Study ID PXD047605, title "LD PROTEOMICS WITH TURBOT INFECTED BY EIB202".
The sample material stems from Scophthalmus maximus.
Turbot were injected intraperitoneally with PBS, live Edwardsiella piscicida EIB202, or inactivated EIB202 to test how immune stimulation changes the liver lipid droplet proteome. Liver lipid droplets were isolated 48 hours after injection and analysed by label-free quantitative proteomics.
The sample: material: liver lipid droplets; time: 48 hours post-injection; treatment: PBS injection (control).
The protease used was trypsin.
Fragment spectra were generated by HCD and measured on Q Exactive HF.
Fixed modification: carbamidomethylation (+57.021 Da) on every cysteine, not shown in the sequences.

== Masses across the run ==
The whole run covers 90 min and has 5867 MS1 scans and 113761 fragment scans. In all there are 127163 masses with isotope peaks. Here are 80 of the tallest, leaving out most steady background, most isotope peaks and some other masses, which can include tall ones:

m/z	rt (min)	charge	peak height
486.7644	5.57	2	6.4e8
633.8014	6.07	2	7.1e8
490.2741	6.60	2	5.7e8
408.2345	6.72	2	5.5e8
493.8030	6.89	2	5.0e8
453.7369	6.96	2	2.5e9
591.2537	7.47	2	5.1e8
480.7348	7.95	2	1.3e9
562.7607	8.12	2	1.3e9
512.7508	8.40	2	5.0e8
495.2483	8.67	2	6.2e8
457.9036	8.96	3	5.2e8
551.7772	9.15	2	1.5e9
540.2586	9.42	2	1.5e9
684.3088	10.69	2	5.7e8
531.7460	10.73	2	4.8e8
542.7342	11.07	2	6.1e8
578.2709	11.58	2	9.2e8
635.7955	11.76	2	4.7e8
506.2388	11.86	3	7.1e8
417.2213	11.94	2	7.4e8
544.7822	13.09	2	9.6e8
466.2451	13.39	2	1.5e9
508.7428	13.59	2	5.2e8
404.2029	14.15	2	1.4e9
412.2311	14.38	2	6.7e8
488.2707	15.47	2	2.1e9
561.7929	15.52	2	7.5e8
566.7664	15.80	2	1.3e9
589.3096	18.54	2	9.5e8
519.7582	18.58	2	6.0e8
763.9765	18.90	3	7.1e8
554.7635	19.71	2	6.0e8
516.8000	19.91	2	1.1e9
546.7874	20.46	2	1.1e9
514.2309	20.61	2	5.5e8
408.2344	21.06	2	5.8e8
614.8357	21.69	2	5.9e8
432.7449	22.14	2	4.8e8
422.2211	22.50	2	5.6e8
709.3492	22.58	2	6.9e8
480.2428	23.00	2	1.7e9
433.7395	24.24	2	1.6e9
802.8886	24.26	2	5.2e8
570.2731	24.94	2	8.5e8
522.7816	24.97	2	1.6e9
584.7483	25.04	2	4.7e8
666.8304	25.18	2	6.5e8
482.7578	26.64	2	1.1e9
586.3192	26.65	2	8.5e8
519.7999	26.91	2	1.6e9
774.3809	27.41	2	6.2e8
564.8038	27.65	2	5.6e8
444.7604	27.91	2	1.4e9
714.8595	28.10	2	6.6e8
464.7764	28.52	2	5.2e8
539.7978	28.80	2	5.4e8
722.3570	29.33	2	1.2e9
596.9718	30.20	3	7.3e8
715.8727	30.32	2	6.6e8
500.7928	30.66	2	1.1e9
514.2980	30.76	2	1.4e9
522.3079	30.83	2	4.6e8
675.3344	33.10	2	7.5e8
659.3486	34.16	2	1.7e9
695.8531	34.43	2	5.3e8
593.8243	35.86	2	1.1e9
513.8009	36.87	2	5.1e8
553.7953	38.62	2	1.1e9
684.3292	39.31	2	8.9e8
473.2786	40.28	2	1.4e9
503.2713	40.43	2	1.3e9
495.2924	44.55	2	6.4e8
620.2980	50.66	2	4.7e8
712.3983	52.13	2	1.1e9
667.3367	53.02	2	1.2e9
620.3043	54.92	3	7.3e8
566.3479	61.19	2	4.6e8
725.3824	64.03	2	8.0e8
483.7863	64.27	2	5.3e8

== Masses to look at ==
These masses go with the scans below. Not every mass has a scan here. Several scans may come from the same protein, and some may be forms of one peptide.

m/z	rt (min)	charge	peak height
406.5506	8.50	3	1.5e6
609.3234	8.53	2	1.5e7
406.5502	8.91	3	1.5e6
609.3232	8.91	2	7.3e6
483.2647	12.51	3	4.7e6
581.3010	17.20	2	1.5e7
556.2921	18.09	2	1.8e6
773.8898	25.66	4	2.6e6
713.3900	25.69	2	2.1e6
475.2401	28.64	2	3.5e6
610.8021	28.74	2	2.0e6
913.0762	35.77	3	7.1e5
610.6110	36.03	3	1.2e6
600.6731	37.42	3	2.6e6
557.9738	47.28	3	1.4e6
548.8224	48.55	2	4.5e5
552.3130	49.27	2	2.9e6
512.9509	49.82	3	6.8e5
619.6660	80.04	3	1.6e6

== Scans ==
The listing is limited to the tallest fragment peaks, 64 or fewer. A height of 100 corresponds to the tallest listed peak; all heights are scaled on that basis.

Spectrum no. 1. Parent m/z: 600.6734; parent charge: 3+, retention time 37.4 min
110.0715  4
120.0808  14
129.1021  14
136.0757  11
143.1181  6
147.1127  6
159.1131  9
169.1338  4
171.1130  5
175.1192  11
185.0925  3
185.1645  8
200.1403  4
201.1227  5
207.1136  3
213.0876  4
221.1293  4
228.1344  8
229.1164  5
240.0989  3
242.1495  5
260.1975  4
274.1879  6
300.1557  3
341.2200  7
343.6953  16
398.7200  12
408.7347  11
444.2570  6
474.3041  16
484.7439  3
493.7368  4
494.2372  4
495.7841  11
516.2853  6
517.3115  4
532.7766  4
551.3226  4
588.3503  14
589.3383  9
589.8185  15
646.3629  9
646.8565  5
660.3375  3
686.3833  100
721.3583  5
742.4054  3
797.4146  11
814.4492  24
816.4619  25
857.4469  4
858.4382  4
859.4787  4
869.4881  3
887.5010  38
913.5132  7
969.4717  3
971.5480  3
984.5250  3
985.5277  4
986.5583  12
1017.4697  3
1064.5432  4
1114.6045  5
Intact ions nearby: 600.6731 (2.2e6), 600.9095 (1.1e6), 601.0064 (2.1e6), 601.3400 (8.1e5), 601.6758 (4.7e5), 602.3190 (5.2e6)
Fragment annotation:
m/z 175.12: y1 +R
m/z 274.19: y2 +V
m/z 474.30: y4 +TV
m/z 686.38: y6 +PD
m/z 343.70: y6 2+
m/z 814.45: y7 +Q
m/z 913.51: y8 +V
m/z 517.31: b5
m/z 588.35: b6 +A
m/z 816.46: b8 +VE
m/z 408.73: b8 2+
m/z 887.50: b9 +A
m/z 444.26: b9 2+
m/z 986.56: b10 +V
m/z 797.41: y7-NH3
m/z 398.72: y7-H2O 2+
m/z 869.49: b9-H2O
m/z 143.12: internal-AV-CO
m/z 171.11: internal-AV
m/z 185.09: internal-PD-CO
m/z 200.14: internal-VQ-CO
m/z 201.12: internal-TV
m/z 213.09: internal-PD
m/z 228.13: internal-VQ
m/z 229.12: internal-VE
m/z 242.15: internal-AAV
m/z 300.16: internal-AVE
m/z 120.08: imm F
Top candidate: KVFAAAVEAVQPDTVVR
Estimated confidence: 0.99
Competing matches: -
Source protein: Glycerate kinase (glyctk, A0A2U9BF46)

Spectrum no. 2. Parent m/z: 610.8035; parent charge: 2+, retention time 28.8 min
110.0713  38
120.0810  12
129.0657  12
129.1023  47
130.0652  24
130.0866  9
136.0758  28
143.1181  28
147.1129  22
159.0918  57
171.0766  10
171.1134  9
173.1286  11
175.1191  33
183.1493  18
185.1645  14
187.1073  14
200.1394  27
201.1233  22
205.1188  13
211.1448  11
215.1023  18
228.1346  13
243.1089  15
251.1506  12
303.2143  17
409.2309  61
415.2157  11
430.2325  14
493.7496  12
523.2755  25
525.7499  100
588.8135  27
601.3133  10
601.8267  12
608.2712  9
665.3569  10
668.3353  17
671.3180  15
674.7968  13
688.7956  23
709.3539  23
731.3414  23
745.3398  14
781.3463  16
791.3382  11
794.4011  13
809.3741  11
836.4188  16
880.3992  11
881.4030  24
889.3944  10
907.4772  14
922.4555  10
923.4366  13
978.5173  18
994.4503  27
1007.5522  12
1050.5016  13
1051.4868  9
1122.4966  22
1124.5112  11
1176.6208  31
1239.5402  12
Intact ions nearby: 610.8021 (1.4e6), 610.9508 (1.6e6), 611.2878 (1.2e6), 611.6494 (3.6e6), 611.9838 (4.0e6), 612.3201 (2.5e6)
Fragment annotation: none
Top candidate: not identified
Part of the spectrum fits: AGNVLHDGWGDWNPHR (3+), giving b2 129.07, y1 175.12, b3 243.11, y3 409.23, y4 523.28, y5 709.35, y7 881.40, b11 1122.50

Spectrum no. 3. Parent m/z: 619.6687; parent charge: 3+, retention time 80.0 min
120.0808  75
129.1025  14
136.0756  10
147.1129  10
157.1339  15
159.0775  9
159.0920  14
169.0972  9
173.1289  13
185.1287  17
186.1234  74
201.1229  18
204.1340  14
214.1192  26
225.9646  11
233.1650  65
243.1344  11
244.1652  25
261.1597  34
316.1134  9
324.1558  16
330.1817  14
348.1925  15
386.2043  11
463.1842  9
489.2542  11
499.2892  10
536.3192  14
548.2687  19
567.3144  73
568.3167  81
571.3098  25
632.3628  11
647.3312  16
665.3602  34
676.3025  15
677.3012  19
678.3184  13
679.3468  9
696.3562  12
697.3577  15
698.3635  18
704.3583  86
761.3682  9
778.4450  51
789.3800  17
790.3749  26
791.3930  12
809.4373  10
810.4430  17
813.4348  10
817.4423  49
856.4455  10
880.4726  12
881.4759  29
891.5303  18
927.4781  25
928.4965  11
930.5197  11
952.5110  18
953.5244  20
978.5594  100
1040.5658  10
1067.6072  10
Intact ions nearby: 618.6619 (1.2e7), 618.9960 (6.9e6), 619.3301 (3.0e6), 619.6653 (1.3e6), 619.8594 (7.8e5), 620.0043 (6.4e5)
Fragment annotation:
m/z 147.11: y1 +K
m/z 204.13: y2 +G
m/z 548.27: y5 +NTE
m/z 647.33: y6 +V
m/z 704.36: y7 +G
m/z 817.44: y8 +L
m/z 930.52: y9 +L
m/z 159.08: b2 +SA
m/z 386.20: b4 +VQ
m/z 499.29: b5 +I
m/z 856.45: b8 +LED
m/z 927.48: b9 +A
m/z 1040.57: b10 +L
m/z 129.10: y1-H2O
m/z 186.12: y2-H2O
Top candidate: SAVQILEDALLGVNTEGK
Estimated confidence: 0.99
Competing matches: -
Source protein: Guanine deaminase (GDA, A0A2U9BTJ2)
Probable co-eluting peptide: NVFDEAILAALEPPEPK (3+), giving b2 214.12, y2 244.17, y5 567.31, y6 696.36, b7 789.38, y7 809.44, y8 880.47

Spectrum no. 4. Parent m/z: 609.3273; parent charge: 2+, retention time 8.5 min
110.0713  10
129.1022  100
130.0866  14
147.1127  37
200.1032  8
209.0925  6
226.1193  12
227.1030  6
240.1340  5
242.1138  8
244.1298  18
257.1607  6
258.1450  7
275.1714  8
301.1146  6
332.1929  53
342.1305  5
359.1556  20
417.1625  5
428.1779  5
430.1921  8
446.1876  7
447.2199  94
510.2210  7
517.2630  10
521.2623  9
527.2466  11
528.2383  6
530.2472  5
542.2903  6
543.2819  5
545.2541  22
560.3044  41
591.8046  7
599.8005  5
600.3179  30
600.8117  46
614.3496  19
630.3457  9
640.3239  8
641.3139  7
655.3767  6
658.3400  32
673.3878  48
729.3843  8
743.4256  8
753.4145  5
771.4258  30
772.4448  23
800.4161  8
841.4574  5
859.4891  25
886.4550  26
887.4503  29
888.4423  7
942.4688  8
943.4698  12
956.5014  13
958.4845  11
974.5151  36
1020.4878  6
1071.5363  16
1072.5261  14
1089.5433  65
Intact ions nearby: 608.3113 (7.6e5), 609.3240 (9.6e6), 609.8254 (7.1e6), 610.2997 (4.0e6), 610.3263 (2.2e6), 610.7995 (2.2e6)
Fragment annotation:
m/z 147.11: y1 +K
m/z 275.17: y2 +Q
m/z 332.19: y3 +G
m/z 447.22: y4 +N(deam)
m/z 560.30: y5 +I
m/z 673.39: y6 +I
m/z 859.49: y8 +SV
m/z 974.52: y9 +D
m/z 1089.54: y10 +D
m/z 244.13: b2 +KD
m/z 359.16: b3 +D
m/z 446.19: b4 +S
m/z 545.25: b5 +V
m/z 658.34: b6 +I
m/z 771.43: b7 +I
m/z 886.46: b8 +N(deam)
m/z 943.47: b9 +G
m/z 1071.54: b10 +Q
m/z 129.10: y1-H2O
m/z 130.09: y1-NH3
m/z 257.16: y2-H2O
m/z 258.15: y2-NH3
m/z 430.19: y4-NH3
m/z 543.28: y5-NH3
m/z 956.50: y9-H2O
m/z 226.12: b2-H2O
m/z 227.10: b2-NH3
m/z 342.13: b3-NH3
m/z 428.18: b4-H2O
m/z 527.25: b5-H2O
m/z 640.32: b6-H2O
m/z 641.31: b6-NH3
m/z 753.41: b7-H2O
m/z 517.26: a5
m/z 630.35: a6
m/z 743.43: a7
m/z 600.32: precursor-H2O 2+
m/z 600.81: precursor-NH3 2+
m/z 301.11: internal-N(deam)GQ
m/z 417.16: internal-DDSV
Top candidate: KDDSVIIN(deam)GQK
Estimated confidence: 0.90
Competing matches: -
Source protein: Glycerate kinase (glyctk, A0A2U9BF46)

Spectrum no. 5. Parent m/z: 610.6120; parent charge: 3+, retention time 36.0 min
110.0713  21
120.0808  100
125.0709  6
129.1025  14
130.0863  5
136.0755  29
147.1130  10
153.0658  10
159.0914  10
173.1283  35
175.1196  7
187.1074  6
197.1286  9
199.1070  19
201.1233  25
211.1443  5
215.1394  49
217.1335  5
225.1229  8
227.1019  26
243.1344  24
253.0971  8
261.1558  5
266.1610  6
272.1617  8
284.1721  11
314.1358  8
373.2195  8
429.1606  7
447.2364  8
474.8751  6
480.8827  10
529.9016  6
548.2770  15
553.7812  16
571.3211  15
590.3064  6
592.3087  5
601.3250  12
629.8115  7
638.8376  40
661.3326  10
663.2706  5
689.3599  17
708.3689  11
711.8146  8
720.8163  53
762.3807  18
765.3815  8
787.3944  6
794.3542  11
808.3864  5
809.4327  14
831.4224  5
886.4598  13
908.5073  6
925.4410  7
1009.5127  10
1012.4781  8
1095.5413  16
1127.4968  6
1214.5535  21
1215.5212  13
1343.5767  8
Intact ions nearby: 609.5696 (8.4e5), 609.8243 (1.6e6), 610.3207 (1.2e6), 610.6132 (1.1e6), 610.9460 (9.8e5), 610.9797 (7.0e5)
Fragment annotation:
m/z 147.11: y1 +K
m/z 284.17: y2 +H
m/z 447.24: y3 +Y
m/z 661.33: y5 +DV
m/z 762.38: y6 +T
m/z 925.44: y7 +Y
m/z 1012.48: y8 +S
m/z 1127.50: y9 +D
m/z 1343.58: y11 +ES
m/z 720.82: y12 2+ +P
m/z 480.88: y12 3+
m/z 794.35: y13 2+ +F
m/z 529.90: y13 3+
m/z 243.13: b2 +EL
m/z 129.10: y1-H2O
m/z 130.09: y1-NH3
m/z 266.16: y2-H2O
m/z 711.81: y12-H2O 2+
m/z 225.12: b2-H2O
m/z 215.14: a2
m/z 199.11: internal-PE-CO
m/z 227.10: internal-PE
m/z 314.14: internal-PES
m/z 429.16: internal-PESD
m/z 110.07: imm H
m/z 120.08: imm F
m/z 136.08: imm Y
Top candidate: ELFPESDSYTDVYHK
Estimated confidence: 0.99
Competing matches: -
Source protein: Guanine deaminase (GDA, A0A2U9BTJ2)

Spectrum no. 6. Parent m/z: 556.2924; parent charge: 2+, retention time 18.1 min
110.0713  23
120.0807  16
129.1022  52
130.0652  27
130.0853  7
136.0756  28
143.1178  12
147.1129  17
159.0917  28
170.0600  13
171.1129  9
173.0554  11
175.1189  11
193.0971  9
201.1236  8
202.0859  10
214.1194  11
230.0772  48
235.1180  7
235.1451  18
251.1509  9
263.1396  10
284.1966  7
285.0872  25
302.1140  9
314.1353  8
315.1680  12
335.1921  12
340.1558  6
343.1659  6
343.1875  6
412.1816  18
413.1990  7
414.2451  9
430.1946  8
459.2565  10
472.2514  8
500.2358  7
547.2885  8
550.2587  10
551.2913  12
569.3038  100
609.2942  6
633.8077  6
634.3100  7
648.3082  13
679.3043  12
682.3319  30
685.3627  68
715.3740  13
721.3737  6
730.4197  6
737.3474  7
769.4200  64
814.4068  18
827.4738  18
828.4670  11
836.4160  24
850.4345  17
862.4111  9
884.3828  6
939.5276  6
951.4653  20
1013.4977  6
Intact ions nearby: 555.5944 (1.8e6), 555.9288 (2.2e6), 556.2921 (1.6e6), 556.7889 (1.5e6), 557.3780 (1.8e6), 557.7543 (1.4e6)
Fragment annotation:
m/z 147.11: y1 +K
m/z 721.37: y6
m/z 836.42: y7 +D
m/z 129.10: y1-H2O
m/z 130.09: y1-NH3
m/z 315.17: y3-NH3
m/z 547.29: precursor-H2O 2+
m/z 120.08: imm F
Top candidate: FKDLEFANK
Estimated confidence: 0.90
Competing matches: -
Source protein: Guanine deaminase (GDA, A0A2U9BTJ2)

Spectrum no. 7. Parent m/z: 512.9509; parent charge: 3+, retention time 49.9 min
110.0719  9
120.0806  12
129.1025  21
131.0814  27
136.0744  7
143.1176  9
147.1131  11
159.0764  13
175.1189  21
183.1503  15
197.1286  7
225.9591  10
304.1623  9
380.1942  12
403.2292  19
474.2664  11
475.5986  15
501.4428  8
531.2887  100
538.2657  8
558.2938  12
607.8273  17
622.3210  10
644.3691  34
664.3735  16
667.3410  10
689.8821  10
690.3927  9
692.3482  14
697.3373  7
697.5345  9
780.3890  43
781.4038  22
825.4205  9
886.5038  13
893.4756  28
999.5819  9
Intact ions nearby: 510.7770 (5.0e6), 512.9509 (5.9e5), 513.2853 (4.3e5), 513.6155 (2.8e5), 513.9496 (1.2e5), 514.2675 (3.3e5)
Fragment annotation:
m/z 175.12: y1 +R
m/z 304.16: y2 +E
m/z 403.23: y3 +V
m/z 474.27: y4 +A
m/z 531.29: y5 +G
m/z 644.37: y6 +L
m/z 886.50: y8 +EL
m/z 999.58: y9 +L
m/z 689.88: y12 2+ +LEH
m/z 159.08: b2 +SA
m/z 538.27: b5 +LEH
m/z 780.39: b7 +LE
m/z 893.48: b8 +L
m/z 131.08: a2
m/z 380.19: internal-LEH
m/z 110.07: imm H
Top candidate: SALEHLELLGAVER
Estimated confidence: 0.99
Competing matches: -
Source protein: ATP-dependent RNA helicase DHX33 (dhx33, A0A2U9B9K2)

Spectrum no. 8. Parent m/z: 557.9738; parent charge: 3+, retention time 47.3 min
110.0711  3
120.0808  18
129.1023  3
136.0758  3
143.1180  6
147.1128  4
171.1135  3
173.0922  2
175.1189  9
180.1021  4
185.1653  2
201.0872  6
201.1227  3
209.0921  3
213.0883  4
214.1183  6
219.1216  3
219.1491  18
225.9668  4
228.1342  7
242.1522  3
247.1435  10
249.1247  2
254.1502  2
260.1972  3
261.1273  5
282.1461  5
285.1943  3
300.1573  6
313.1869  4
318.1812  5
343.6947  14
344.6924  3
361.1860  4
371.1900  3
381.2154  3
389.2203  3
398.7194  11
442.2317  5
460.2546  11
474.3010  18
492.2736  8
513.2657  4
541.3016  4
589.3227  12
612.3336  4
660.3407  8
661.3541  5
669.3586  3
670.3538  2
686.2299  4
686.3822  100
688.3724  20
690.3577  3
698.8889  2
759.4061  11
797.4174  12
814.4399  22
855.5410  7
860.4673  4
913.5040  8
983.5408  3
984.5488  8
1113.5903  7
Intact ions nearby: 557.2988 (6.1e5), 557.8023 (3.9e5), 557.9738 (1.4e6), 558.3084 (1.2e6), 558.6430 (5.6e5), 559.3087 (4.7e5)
Relative to scan 1, the neutral mass is about 128.10 Da lighter. Shared peaks include that scan's y1, y4, y6, y6 2+, y7 and y8. Shifted by that mass: scan 1's b5 to 389.22 (b4 here), b6 to 460.25 (b5 here), b8 to 688.37 (b7 here), b9 to 759.41 (b8 here).
Fragment annotation:
m/z 175.12: y1 +R
m/z 474.30: y4 +TVV
m/z 589.32: y5 +D
m/z 686.38: y6 +P
m/z 343.69: y6 2+
m/z 814.44: y7 +Q
m/z 913.50: y8 +V
m/z 984.55: y9 +A
m/z 1113.59: y10 +E
m/z 247.14: b2 +VF
m/z 318.18: b3 +A
m/z 389.22: b4 +A
m/z 460.25: b5 +A
m/z 688.37: b7 +VE
m/z 759.41: b8 +A
m/z 669.36: y6-NH3
m/z 797.42: y7-NH3
m/z 398.72: y7-H2O 2+
m/z 670.35: b7-H2O
m/z 219.15: a2
m/z 143.12: internal-AV-CO
m/z 171.11: internal-AV
m/z 173.09: internal-EA-CO
m/z 201.09: internal-EA
m/z 201.12: internal-TV
m/z 213.09: internal-PD
m/z 214.12: internal-AAA
m/z 228.13: internal-VQ
m/z 282.15: internal-AVE-H2O
m/z 300.16: internal-AVE
m/z 313.19: internal-AAAV
m/z 361.19: internal-FAAA
m/z 371.19: internal-AAVE
m/z 120.08: imm F
Top candidate: VFAAAVEAVQPDTVVR
Estimated confidence: 0.99
Competing matches: -
Source protein: Glycerate kinase (glyctk, A0A2U9BF46)

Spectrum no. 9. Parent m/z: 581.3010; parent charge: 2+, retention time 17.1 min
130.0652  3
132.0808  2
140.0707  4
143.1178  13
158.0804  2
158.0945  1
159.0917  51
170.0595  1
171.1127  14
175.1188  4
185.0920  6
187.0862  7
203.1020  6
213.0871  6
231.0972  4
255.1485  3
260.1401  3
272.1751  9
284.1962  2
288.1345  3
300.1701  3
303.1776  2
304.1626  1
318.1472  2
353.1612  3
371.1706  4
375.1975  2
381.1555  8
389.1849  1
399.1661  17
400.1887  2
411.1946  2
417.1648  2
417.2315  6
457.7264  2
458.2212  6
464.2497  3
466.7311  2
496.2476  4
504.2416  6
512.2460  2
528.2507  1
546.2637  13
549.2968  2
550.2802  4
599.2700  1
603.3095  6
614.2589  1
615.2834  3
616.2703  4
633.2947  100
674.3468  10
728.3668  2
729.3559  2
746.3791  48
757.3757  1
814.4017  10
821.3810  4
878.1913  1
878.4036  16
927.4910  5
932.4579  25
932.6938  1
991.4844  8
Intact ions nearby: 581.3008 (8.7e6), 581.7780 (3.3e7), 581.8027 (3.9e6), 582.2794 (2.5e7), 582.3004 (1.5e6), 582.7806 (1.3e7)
Fragment annotation:
m/z 175.12: y1 +R
m/z 304.16: y2 +E
m/z 375.20: y3 +A
m/z 504.24: y4 +E
m/z 603.31: y5 +V
m/z 674.35: y6 +A
m/z 821.38: y7 +M(ox)
m/z 411.19: y7 2+
m/z 878.40: y8 +G
m/z 991.48: y9 +L
m/z 496.25: y9 2+
m/z 171.11: b2 +AV
m/z 284.20: b3 +L
m/z 158.09: y1-NH3
m/z 814.40: y8-CH4SO
m/z 927.49: y9-CH4SO
m/z 464.25: y9-CH4SO 2+
m/z 143.12: a2
m/z 549.30: precursor-CH4SO 2+
Top candidate: AVLGM(ox)AVEAER
Estimated confidence: 0.99
Competing matches: -
Source protein: Glycerate kinase (glyctk, A0A2U9BF46)

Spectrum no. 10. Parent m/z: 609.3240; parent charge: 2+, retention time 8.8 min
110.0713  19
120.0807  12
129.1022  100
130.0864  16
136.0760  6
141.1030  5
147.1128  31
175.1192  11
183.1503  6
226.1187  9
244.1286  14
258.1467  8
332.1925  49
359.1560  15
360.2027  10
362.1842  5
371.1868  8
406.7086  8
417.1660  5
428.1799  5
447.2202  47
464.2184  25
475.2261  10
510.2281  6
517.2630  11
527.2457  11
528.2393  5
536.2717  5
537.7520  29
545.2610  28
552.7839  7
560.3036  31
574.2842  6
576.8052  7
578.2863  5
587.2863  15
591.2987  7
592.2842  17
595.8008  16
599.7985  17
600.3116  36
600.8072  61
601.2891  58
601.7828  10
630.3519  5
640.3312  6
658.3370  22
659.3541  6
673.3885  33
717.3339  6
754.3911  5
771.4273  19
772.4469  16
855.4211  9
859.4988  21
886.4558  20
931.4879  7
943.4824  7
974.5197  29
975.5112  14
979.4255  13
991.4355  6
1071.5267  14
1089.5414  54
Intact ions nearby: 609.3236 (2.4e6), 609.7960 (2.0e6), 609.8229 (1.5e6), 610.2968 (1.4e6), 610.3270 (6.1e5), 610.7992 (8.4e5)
Same precursor as scan 4 and at about the same time. Shared peaks include that scan's y1, y3, y4, y5, y6, y8, y9 and y10.
Fragment annotation:
m/z 147.11: y1 +K
m/z 332.19: y3 +GQ
m/z 447.22: y4 +N(deam)
m/z 560.30: y5 +I
m/z 673.39: y6 +I
m/z 772.45: y7 +V
m/z 859.50: y8 +S
m/z 974.52: y9 +D
m/z 1089.54: y10 +D
m/z 244.13: b2 +KD
m/z 359.16: b3 +D
m/z 545.26: b5 +SV
m/z 658.34: b6 +I
m/z 771.43: b7 +I
m/z 886.46: b8 +N(deam)
m/z 943.48: b9 +G
m/z 1071.53: b10 +Q
m/z 536.27: b10 2+
m/z 129.10: y1-H2O
m/z 130.09: y1-NH3
m/z 258.15: y2-NH3
m/z 226.12: b2-H2O
m/z 428.18: b4-H2O
m/z 527.25: b5-H2O
m/z 528.24: b5-NH3
m/z 640.33: b6-H2O
m/z 754.39: b7-NH3
m/z 517.26: a5
m/z 600.31: precursor-H2O 2+
m/z 600.81: precursor-NH3 2+
Top candidate: KDDSVIIN(deam)GQK
Estimated confidence: 0.99
Competing matches: -
Source protein: Glycerate kinase (glyctk, A0A2U9BF46)

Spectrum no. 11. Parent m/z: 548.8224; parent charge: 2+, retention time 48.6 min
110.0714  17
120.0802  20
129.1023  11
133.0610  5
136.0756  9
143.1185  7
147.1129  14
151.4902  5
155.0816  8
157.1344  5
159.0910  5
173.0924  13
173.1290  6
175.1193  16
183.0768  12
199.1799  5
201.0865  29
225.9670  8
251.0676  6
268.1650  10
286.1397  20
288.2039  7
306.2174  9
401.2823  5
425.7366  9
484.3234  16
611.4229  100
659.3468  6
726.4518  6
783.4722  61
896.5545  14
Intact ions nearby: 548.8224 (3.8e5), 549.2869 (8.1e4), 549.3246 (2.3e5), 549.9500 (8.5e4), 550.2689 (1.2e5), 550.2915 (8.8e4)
Fragment annotation:
m/z 175.12: y1 +R
m/z 288.20: y2 +L
m/z 401.28: y3 +L
m/z 611.42: y5 +PL
m/z 306.22: y5 2+
m/z 726.45: y6 +D
m/z 783.47: y7 +G
m/z 896.55: y8 +I
m/z 201.09: b2 +EA
m/z 183.08: b2-H2O
m/z 173.09: a2
m/z 286.14: internal-IGD
Top candidate: EAIGDPLLLR
Estimated confidence: 0.99
Competing matches: -
Source protein: ATP-dependent RNA helicase DHX33 (dhx33, A0A2U9B9K2)

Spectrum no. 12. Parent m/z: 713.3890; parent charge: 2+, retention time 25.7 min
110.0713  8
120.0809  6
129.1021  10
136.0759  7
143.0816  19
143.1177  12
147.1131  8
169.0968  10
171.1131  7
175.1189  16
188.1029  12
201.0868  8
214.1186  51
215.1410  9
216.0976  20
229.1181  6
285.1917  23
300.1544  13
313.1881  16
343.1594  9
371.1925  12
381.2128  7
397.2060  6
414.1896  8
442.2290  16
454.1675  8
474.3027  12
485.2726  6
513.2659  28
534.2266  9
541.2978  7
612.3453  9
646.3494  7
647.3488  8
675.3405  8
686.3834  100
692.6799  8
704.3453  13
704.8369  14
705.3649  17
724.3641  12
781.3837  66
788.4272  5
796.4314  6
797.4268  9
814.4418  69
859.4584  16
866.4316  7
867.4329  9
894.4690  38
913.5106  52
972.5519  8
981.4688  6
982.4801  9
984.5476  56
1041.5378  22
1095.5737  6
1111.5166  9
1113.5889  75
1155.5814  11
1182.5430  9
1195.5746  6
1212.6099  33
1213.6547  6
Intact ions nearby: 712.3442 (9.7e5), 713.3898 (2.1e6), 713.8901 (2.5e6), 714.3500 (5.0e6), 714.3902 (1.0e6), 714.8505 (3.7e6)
Against scan 8, the neutral mass is about 246.14 Da lighter. Shared peaks include that scan's y1, y4, y6, y7, y8, y9 and y10. Shifted by that mass: that scan's b4 to 143.08 (b2 here), b5 to 214.12 (b3 here), b7 to 442.23 (b5 here), b8 to 513.27 (b6 here).
Fragment annotation:
m/z 175.12: y1 +R
m/z 474.30: y4 +TVV
m/z 686.38: y6 +PD
m/z 814.44: y7 +Q
m/z 913.51: y8 +V
m/z 984.55: y9 +A
m/z 1113.59: y10 +E
m/z 143.08: b2 +AA
m/z 214.12: b3 +A
m/z 313.19: b4 +V
m/z 442.23: b5 +E
m/z 513.27: b6 +A
m/z 796.43: y7-H2O
m/z 1095.57: y10-H2O
m/z 285.19: a4
m/z 485.27: a6
m/z 143.12: internal-AV-CO
m/z 171.11: internal-AV
m/z 201.09: internal-EA
m/z 229.12: internal-VE
m/z 300.15: internal-AVE
m/z 371.19: internal-AAVE
Top candidate: AAAVEAVQPDTVVR
Estimated confidence: 0.99
Competing matches: -
Source protein: Glycerate kinase (glyctk, A0A2U9BF46)

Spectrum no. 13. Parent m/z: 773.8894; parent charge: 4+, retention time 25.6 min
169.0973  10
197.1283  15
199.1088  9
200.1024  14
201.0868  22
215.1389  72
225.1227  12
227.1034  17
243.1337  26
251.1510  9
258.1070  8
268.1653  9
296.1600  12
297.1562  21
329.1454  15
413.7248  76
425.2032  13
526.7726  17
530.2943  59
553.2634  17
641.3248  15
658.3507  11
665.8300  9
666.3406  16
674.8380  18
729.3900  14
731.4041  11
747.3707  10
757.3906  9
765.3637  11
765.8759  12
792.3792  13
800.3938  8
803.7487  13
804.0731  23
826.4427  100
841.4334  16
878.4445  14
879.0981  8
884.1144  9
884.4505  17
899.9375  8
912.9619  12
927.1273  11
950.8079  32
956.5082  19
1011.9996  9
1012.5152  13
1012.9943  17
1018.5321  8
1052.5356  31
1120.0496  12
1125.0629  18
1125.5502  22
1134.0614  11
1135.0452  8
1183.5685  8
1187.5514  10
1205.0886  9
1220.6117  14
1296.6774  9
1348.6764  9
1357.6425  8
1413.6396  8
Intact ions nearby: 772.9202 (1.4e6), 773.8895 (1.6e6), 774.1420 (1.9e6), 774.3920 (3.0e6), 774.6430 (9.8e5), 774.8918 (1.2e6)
Fragment annotation:
m/z 530.29: y5
m/z 658.35: y6 +Q
m/z 729.39: y7 +A
m/z 826.44: y8 +P
m/z 413.72: y8 2+
m/z 1052.54: y10 +PE
m/z 526.77: y10 2+
m/z 747.37: y15 2+
m/z 1120.05: y22 2+
m/z 1205.09: y24 2+ +GL
m/z 841.43: y25 3+ +L
m/z 884.11: y26 3+ +Q
m/z 927.13: y27 3+ +E
m/z 950.81: y28 3+ +A
m/z 243.13: b2 +EL
m/z 884.45: b17 2+
m/z 912.96: b18 2+ +G
m/z 1134.06: b22 2+
m/z 641.32: y6-NH3
m/z 225.12: b2-H2O
m/z 296.16: b3-H2O
m/z 425.20: b4-H2O
m/z 553.26: b5-H2O
m/z 666.34: b6-H2O
m/z 1012.00: b20-H2O 2+
m/z 1125.06: b22-H2O 2+
m/z 1125.55: b22-NH3 2+
m/z 1357.64: b27-NH3 2+
m/z 215.14: a2
m/z 169.10: internal-PA
m/z 199.11: internal-EP-CO
m/z 200.10: internal-AQ
m/z 201.09: internal-AE
m/z 227.10: internal-EP
m/z 258.11: internal-EQ
m/z 297.16: internal-PAQ
m/z 329.15: internal-AEQ
Top candidate: ELAEQLGLSTADKDKPAGSEPEPAQPAQSK
Estimated confidence: 0.90
Competing matches: -
Source protein: Eukaryotic translation initiation factor 3 subunit G (EIF3G, A0A2U9CR95)

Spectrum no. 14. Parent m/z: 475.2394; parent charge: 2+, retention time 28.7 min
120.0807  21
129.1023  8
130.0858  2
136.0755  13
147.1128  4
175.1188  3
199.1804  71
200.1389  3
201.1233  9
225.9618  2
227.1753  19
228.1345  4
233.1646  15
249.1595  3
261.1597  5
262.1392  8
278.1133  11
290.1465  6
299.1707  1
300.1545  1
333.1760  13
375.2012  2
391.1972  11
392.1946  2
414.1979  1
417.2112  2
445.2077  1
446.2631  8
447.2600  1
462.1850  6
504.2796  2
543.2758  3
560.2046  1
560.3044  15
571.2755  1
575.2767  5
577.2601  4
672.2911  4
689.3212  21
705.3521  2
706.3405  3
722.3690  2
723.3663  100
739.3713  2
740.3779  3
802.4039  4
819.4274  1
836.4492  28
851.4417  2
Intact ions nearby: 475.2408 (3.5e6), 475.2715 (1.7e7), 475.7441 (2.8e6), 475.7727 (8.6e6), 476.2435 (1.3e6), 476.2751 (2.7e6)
Fragment annotation:
m/z 175.12: y1 +R
m/z 290.15: y2 +D
m/z 575.28: y5 +LGD
m/z 689.32: y6 +N
m/z 802.40: y7 +L
m/z 261.16: b2 +FL
m/z 375.20: b3 +N
m/z 672.29: y6-NH3
m/z 233.16: a2
m/z 120.08: imm F
Top candidate: FLNLGDDR
Estimated confidence: 0.98
Competing matches: -
Source protein: Guanine deaminase (GDA, A0A2U9BTJ2)
Probable co-eluting peptide: LLYNLADK (2+), giving y1 147.11, b2 227.18, y2 262.14, y3 333.18, y4 446.26, b4 504.28, y5 560.30, y6 723.37, y7 836.45

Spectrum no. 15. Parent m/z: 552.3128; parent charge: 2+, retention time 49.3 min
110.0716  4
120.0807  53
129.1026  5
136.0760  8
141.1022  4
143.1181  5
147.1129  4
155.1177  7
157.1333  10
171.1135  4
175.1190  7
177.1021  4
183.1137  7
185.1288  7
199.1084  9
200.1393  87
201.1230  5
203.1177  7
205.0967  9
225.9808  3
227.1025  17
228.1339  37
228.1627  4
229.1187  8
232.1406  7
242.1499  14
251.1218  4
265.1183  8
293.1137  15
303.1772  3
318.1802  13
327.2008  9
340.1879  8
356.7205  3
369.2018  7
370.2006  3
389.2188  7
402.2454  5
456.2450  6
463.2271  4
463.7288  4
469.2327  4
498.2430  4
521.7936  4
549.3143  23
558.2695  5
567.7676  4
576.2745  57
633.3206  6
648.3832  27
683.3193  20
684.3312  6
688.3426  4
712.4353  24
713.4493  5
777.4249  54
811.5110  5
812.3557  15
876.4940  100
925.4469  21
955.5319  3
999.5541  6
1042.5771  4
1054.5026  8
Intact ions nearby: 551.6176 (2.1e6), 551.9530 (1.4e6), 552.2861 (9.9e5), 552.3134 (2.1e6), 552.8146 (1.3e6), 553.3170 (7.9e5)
Fragment annotation:
m/z 175.12: y1 +R
m/z 232.14: y2 +G
m/z 303.18: y3 +A
m/z 402.25: y4 +V
m/z 549.31: y5 +F
m/z 648.38: y6 +V
m/z 777.42: y7 +E
m/z 389.22: y7 2+
m/z 876.49: y8 +V
m/z 228.13: b2 +NI
m/z 327.20: b3 +V
m/z 456.25: b4 +E
m/z 200.14: a2
m/z 143.12: internal-VA-CO
m/z 171.11: internal-VA
m/z 201.12: internal-VE-CO
m/z 229.12: internal-VE
m/z 318.18: internal-FVA
m/z 120.08: imm F
Top candidate: NIVEVFVAGR
Estimated confidence: 0.99
Competing matches: -
Source protein: Guanine deaminase (GDA, A0A2U9BTJ2)

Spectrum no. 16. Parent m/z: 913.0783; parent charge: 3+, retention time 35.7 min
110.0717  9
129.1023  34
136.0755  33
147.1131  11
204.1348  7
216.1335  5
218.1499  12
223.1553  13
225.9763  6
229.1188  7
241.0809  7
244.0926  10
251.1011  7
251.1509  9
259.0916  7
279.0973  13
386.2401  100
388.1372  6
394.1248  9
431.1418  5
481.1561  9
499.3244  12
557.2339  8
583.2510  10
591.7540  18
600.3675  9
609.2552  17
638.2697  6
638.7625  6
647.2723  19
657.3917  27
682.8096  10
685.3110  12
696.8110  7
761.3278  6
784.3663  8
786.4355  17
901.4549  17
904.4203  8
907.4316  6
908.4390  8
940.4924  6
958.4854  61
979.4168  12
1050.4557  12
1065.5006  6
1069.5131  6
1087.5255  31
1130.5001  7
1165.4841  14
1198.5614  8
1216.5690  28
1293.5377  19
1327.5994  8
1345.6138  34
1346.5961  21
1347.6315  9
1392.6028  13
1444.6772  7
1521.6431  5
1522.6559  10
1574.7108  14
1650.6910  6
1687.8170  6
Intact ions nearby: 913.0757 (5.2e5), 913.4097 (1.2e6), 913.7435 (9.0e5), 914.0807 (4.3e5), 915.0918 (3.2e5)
Fragment annotation:
m/z 147.11: y1 +K
m/z 218.15: y2 +A
m/z 386.24: y4 +PA
m/z 499.32: y5 +L
m/z 600.37: y6 +T
m/z 657.39: y7 +G
m/z 786.44: y8 +E
m/z 901.45: y9 +D
m/z 958.49: y10 +G
m/z 1087.53: y11 +E
m/z 1216.57: y12 +E
m/z 1345.61: y13 +E
m/z 1444.68: y14 +V
m/z 279.10: b2 +YD
m/z 394.12: b3 +D
m/z 481.16: b4 +S
m/z 609.26: b5 +K
m/z 979.42: b8 +PSW
m/z 1050.46: b9 +A
m/z 1165.48: b10 +D
m/z 1293.54: b11 +Q
m/z 647.27: b11 2+
m/z 1392.60: b12 +V
m/z 696.81: b12 2+
m/z 1521.64: b13 +E
m/z 761.33: b13 2+
m/z 1650.69: b14 +E
m/z 129.10: y1-H2O
m/z 1069.51: y11-H2O
m/z 1198.56: y12-H2O
m/z 1327.60: y13-H2O
m/z 638.27: b11-H2O 2+
m/z 638.76: b11-NH3 2+
m/z 251.10: a2
m/z 216.13: internal-SK
m/z 229.12: internal-VE
m/z 241.08: internal-EE-H2O
m/z 244.09: internal-DQ
m/z 259.09: internal-EE
m/z 388.14: internal-EEE
m/z 431.14: internal-EEGD
m/z 557.23: internal-PSWAD
m/z 136.08: imm Y
m/z 1522.66: b13 M+1
Top candidate: YDDSKPSWADQVEEEGDEGTLPAAK
Estimated confidence: 0.99
Competing matches: -
Source protein: Eukaryotic translation initiation factor 3 subunit G (EIF3G, A0A2U9CR95)

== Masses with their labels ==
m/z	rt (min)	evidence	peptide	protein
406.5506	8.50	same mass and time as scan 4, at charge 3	KDDSVIIN(deam)GQK	glyctk
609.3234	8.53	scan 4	KDDSVIIN(deam)GQK	glyctk
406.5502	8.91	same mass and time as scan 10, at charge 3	KDDSVIIN(deam)GQK	glyctk
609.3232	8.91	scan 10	KDDSVIIN(deam)GQK	glyctk
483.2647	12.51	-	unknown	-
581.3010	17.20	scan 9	AVLGM(ox)AVEAER	glyctk
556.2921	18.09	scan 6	FKDLEFANK	GDA
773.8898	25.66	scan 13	ELAEQLGLSTADKDKPAGSEPEPAQPAQSK	EIF3G
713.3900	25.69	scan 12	AAAVEAVQPDTVVR	glyctk
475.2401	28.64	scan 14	FLNLGDDR	GDA
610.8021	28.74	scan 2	unknown	-
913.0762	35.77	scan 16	YDDSKPSWADQVEEEGDEGTLPAAK	EIF3G
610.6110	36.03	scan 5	ELFPESDSYTDVYHK	GDA
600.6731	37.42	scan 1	KVFAAAVEAVQPDTVVR	glyctk
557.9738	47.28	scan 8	VFAAAVEAVQPDTVVR	glyctk
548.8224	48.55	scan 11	EAIGDPLLLR	dhx33
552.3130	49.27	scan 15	NIVEVFVAGR	GDA
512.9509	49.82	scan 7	SALEHLELLGAVER	dhx33
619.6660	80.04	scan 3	SAVQILEDALLGVNTEGK	GDA

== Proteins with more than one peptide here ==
- Scans 1, 4, 8, 9, 10 and 12: 5 peptides of Glycerate kinase (glyctk, A0A2U9BF46). These scans cover residues 43-59, 65-75 and 90-100 of its 532 residues.
- Scans 3, 5, 6, 14 and 15: 5 peptides of Guanine deaminase (GDA, A0A2U9BTJ2). These scans cover residues 26-43, 116-124, 255-269 and 426-443 of its 453 residues.
- Scans 7 and 11: 2 peptides of ATP-dependent RNA helicase DHX33 (dhx33, A0A2U9B9K2). These scans cover residues 152-161 and 444-457 of its 681 residues.
- Scans 13 and 16: 2 peptides of Eukaryotic translation initiation factor 3 subunit G (EIF3G, A0A2U9CR95). These scans cover residues 6-30 and 156-185 of its 298 residues.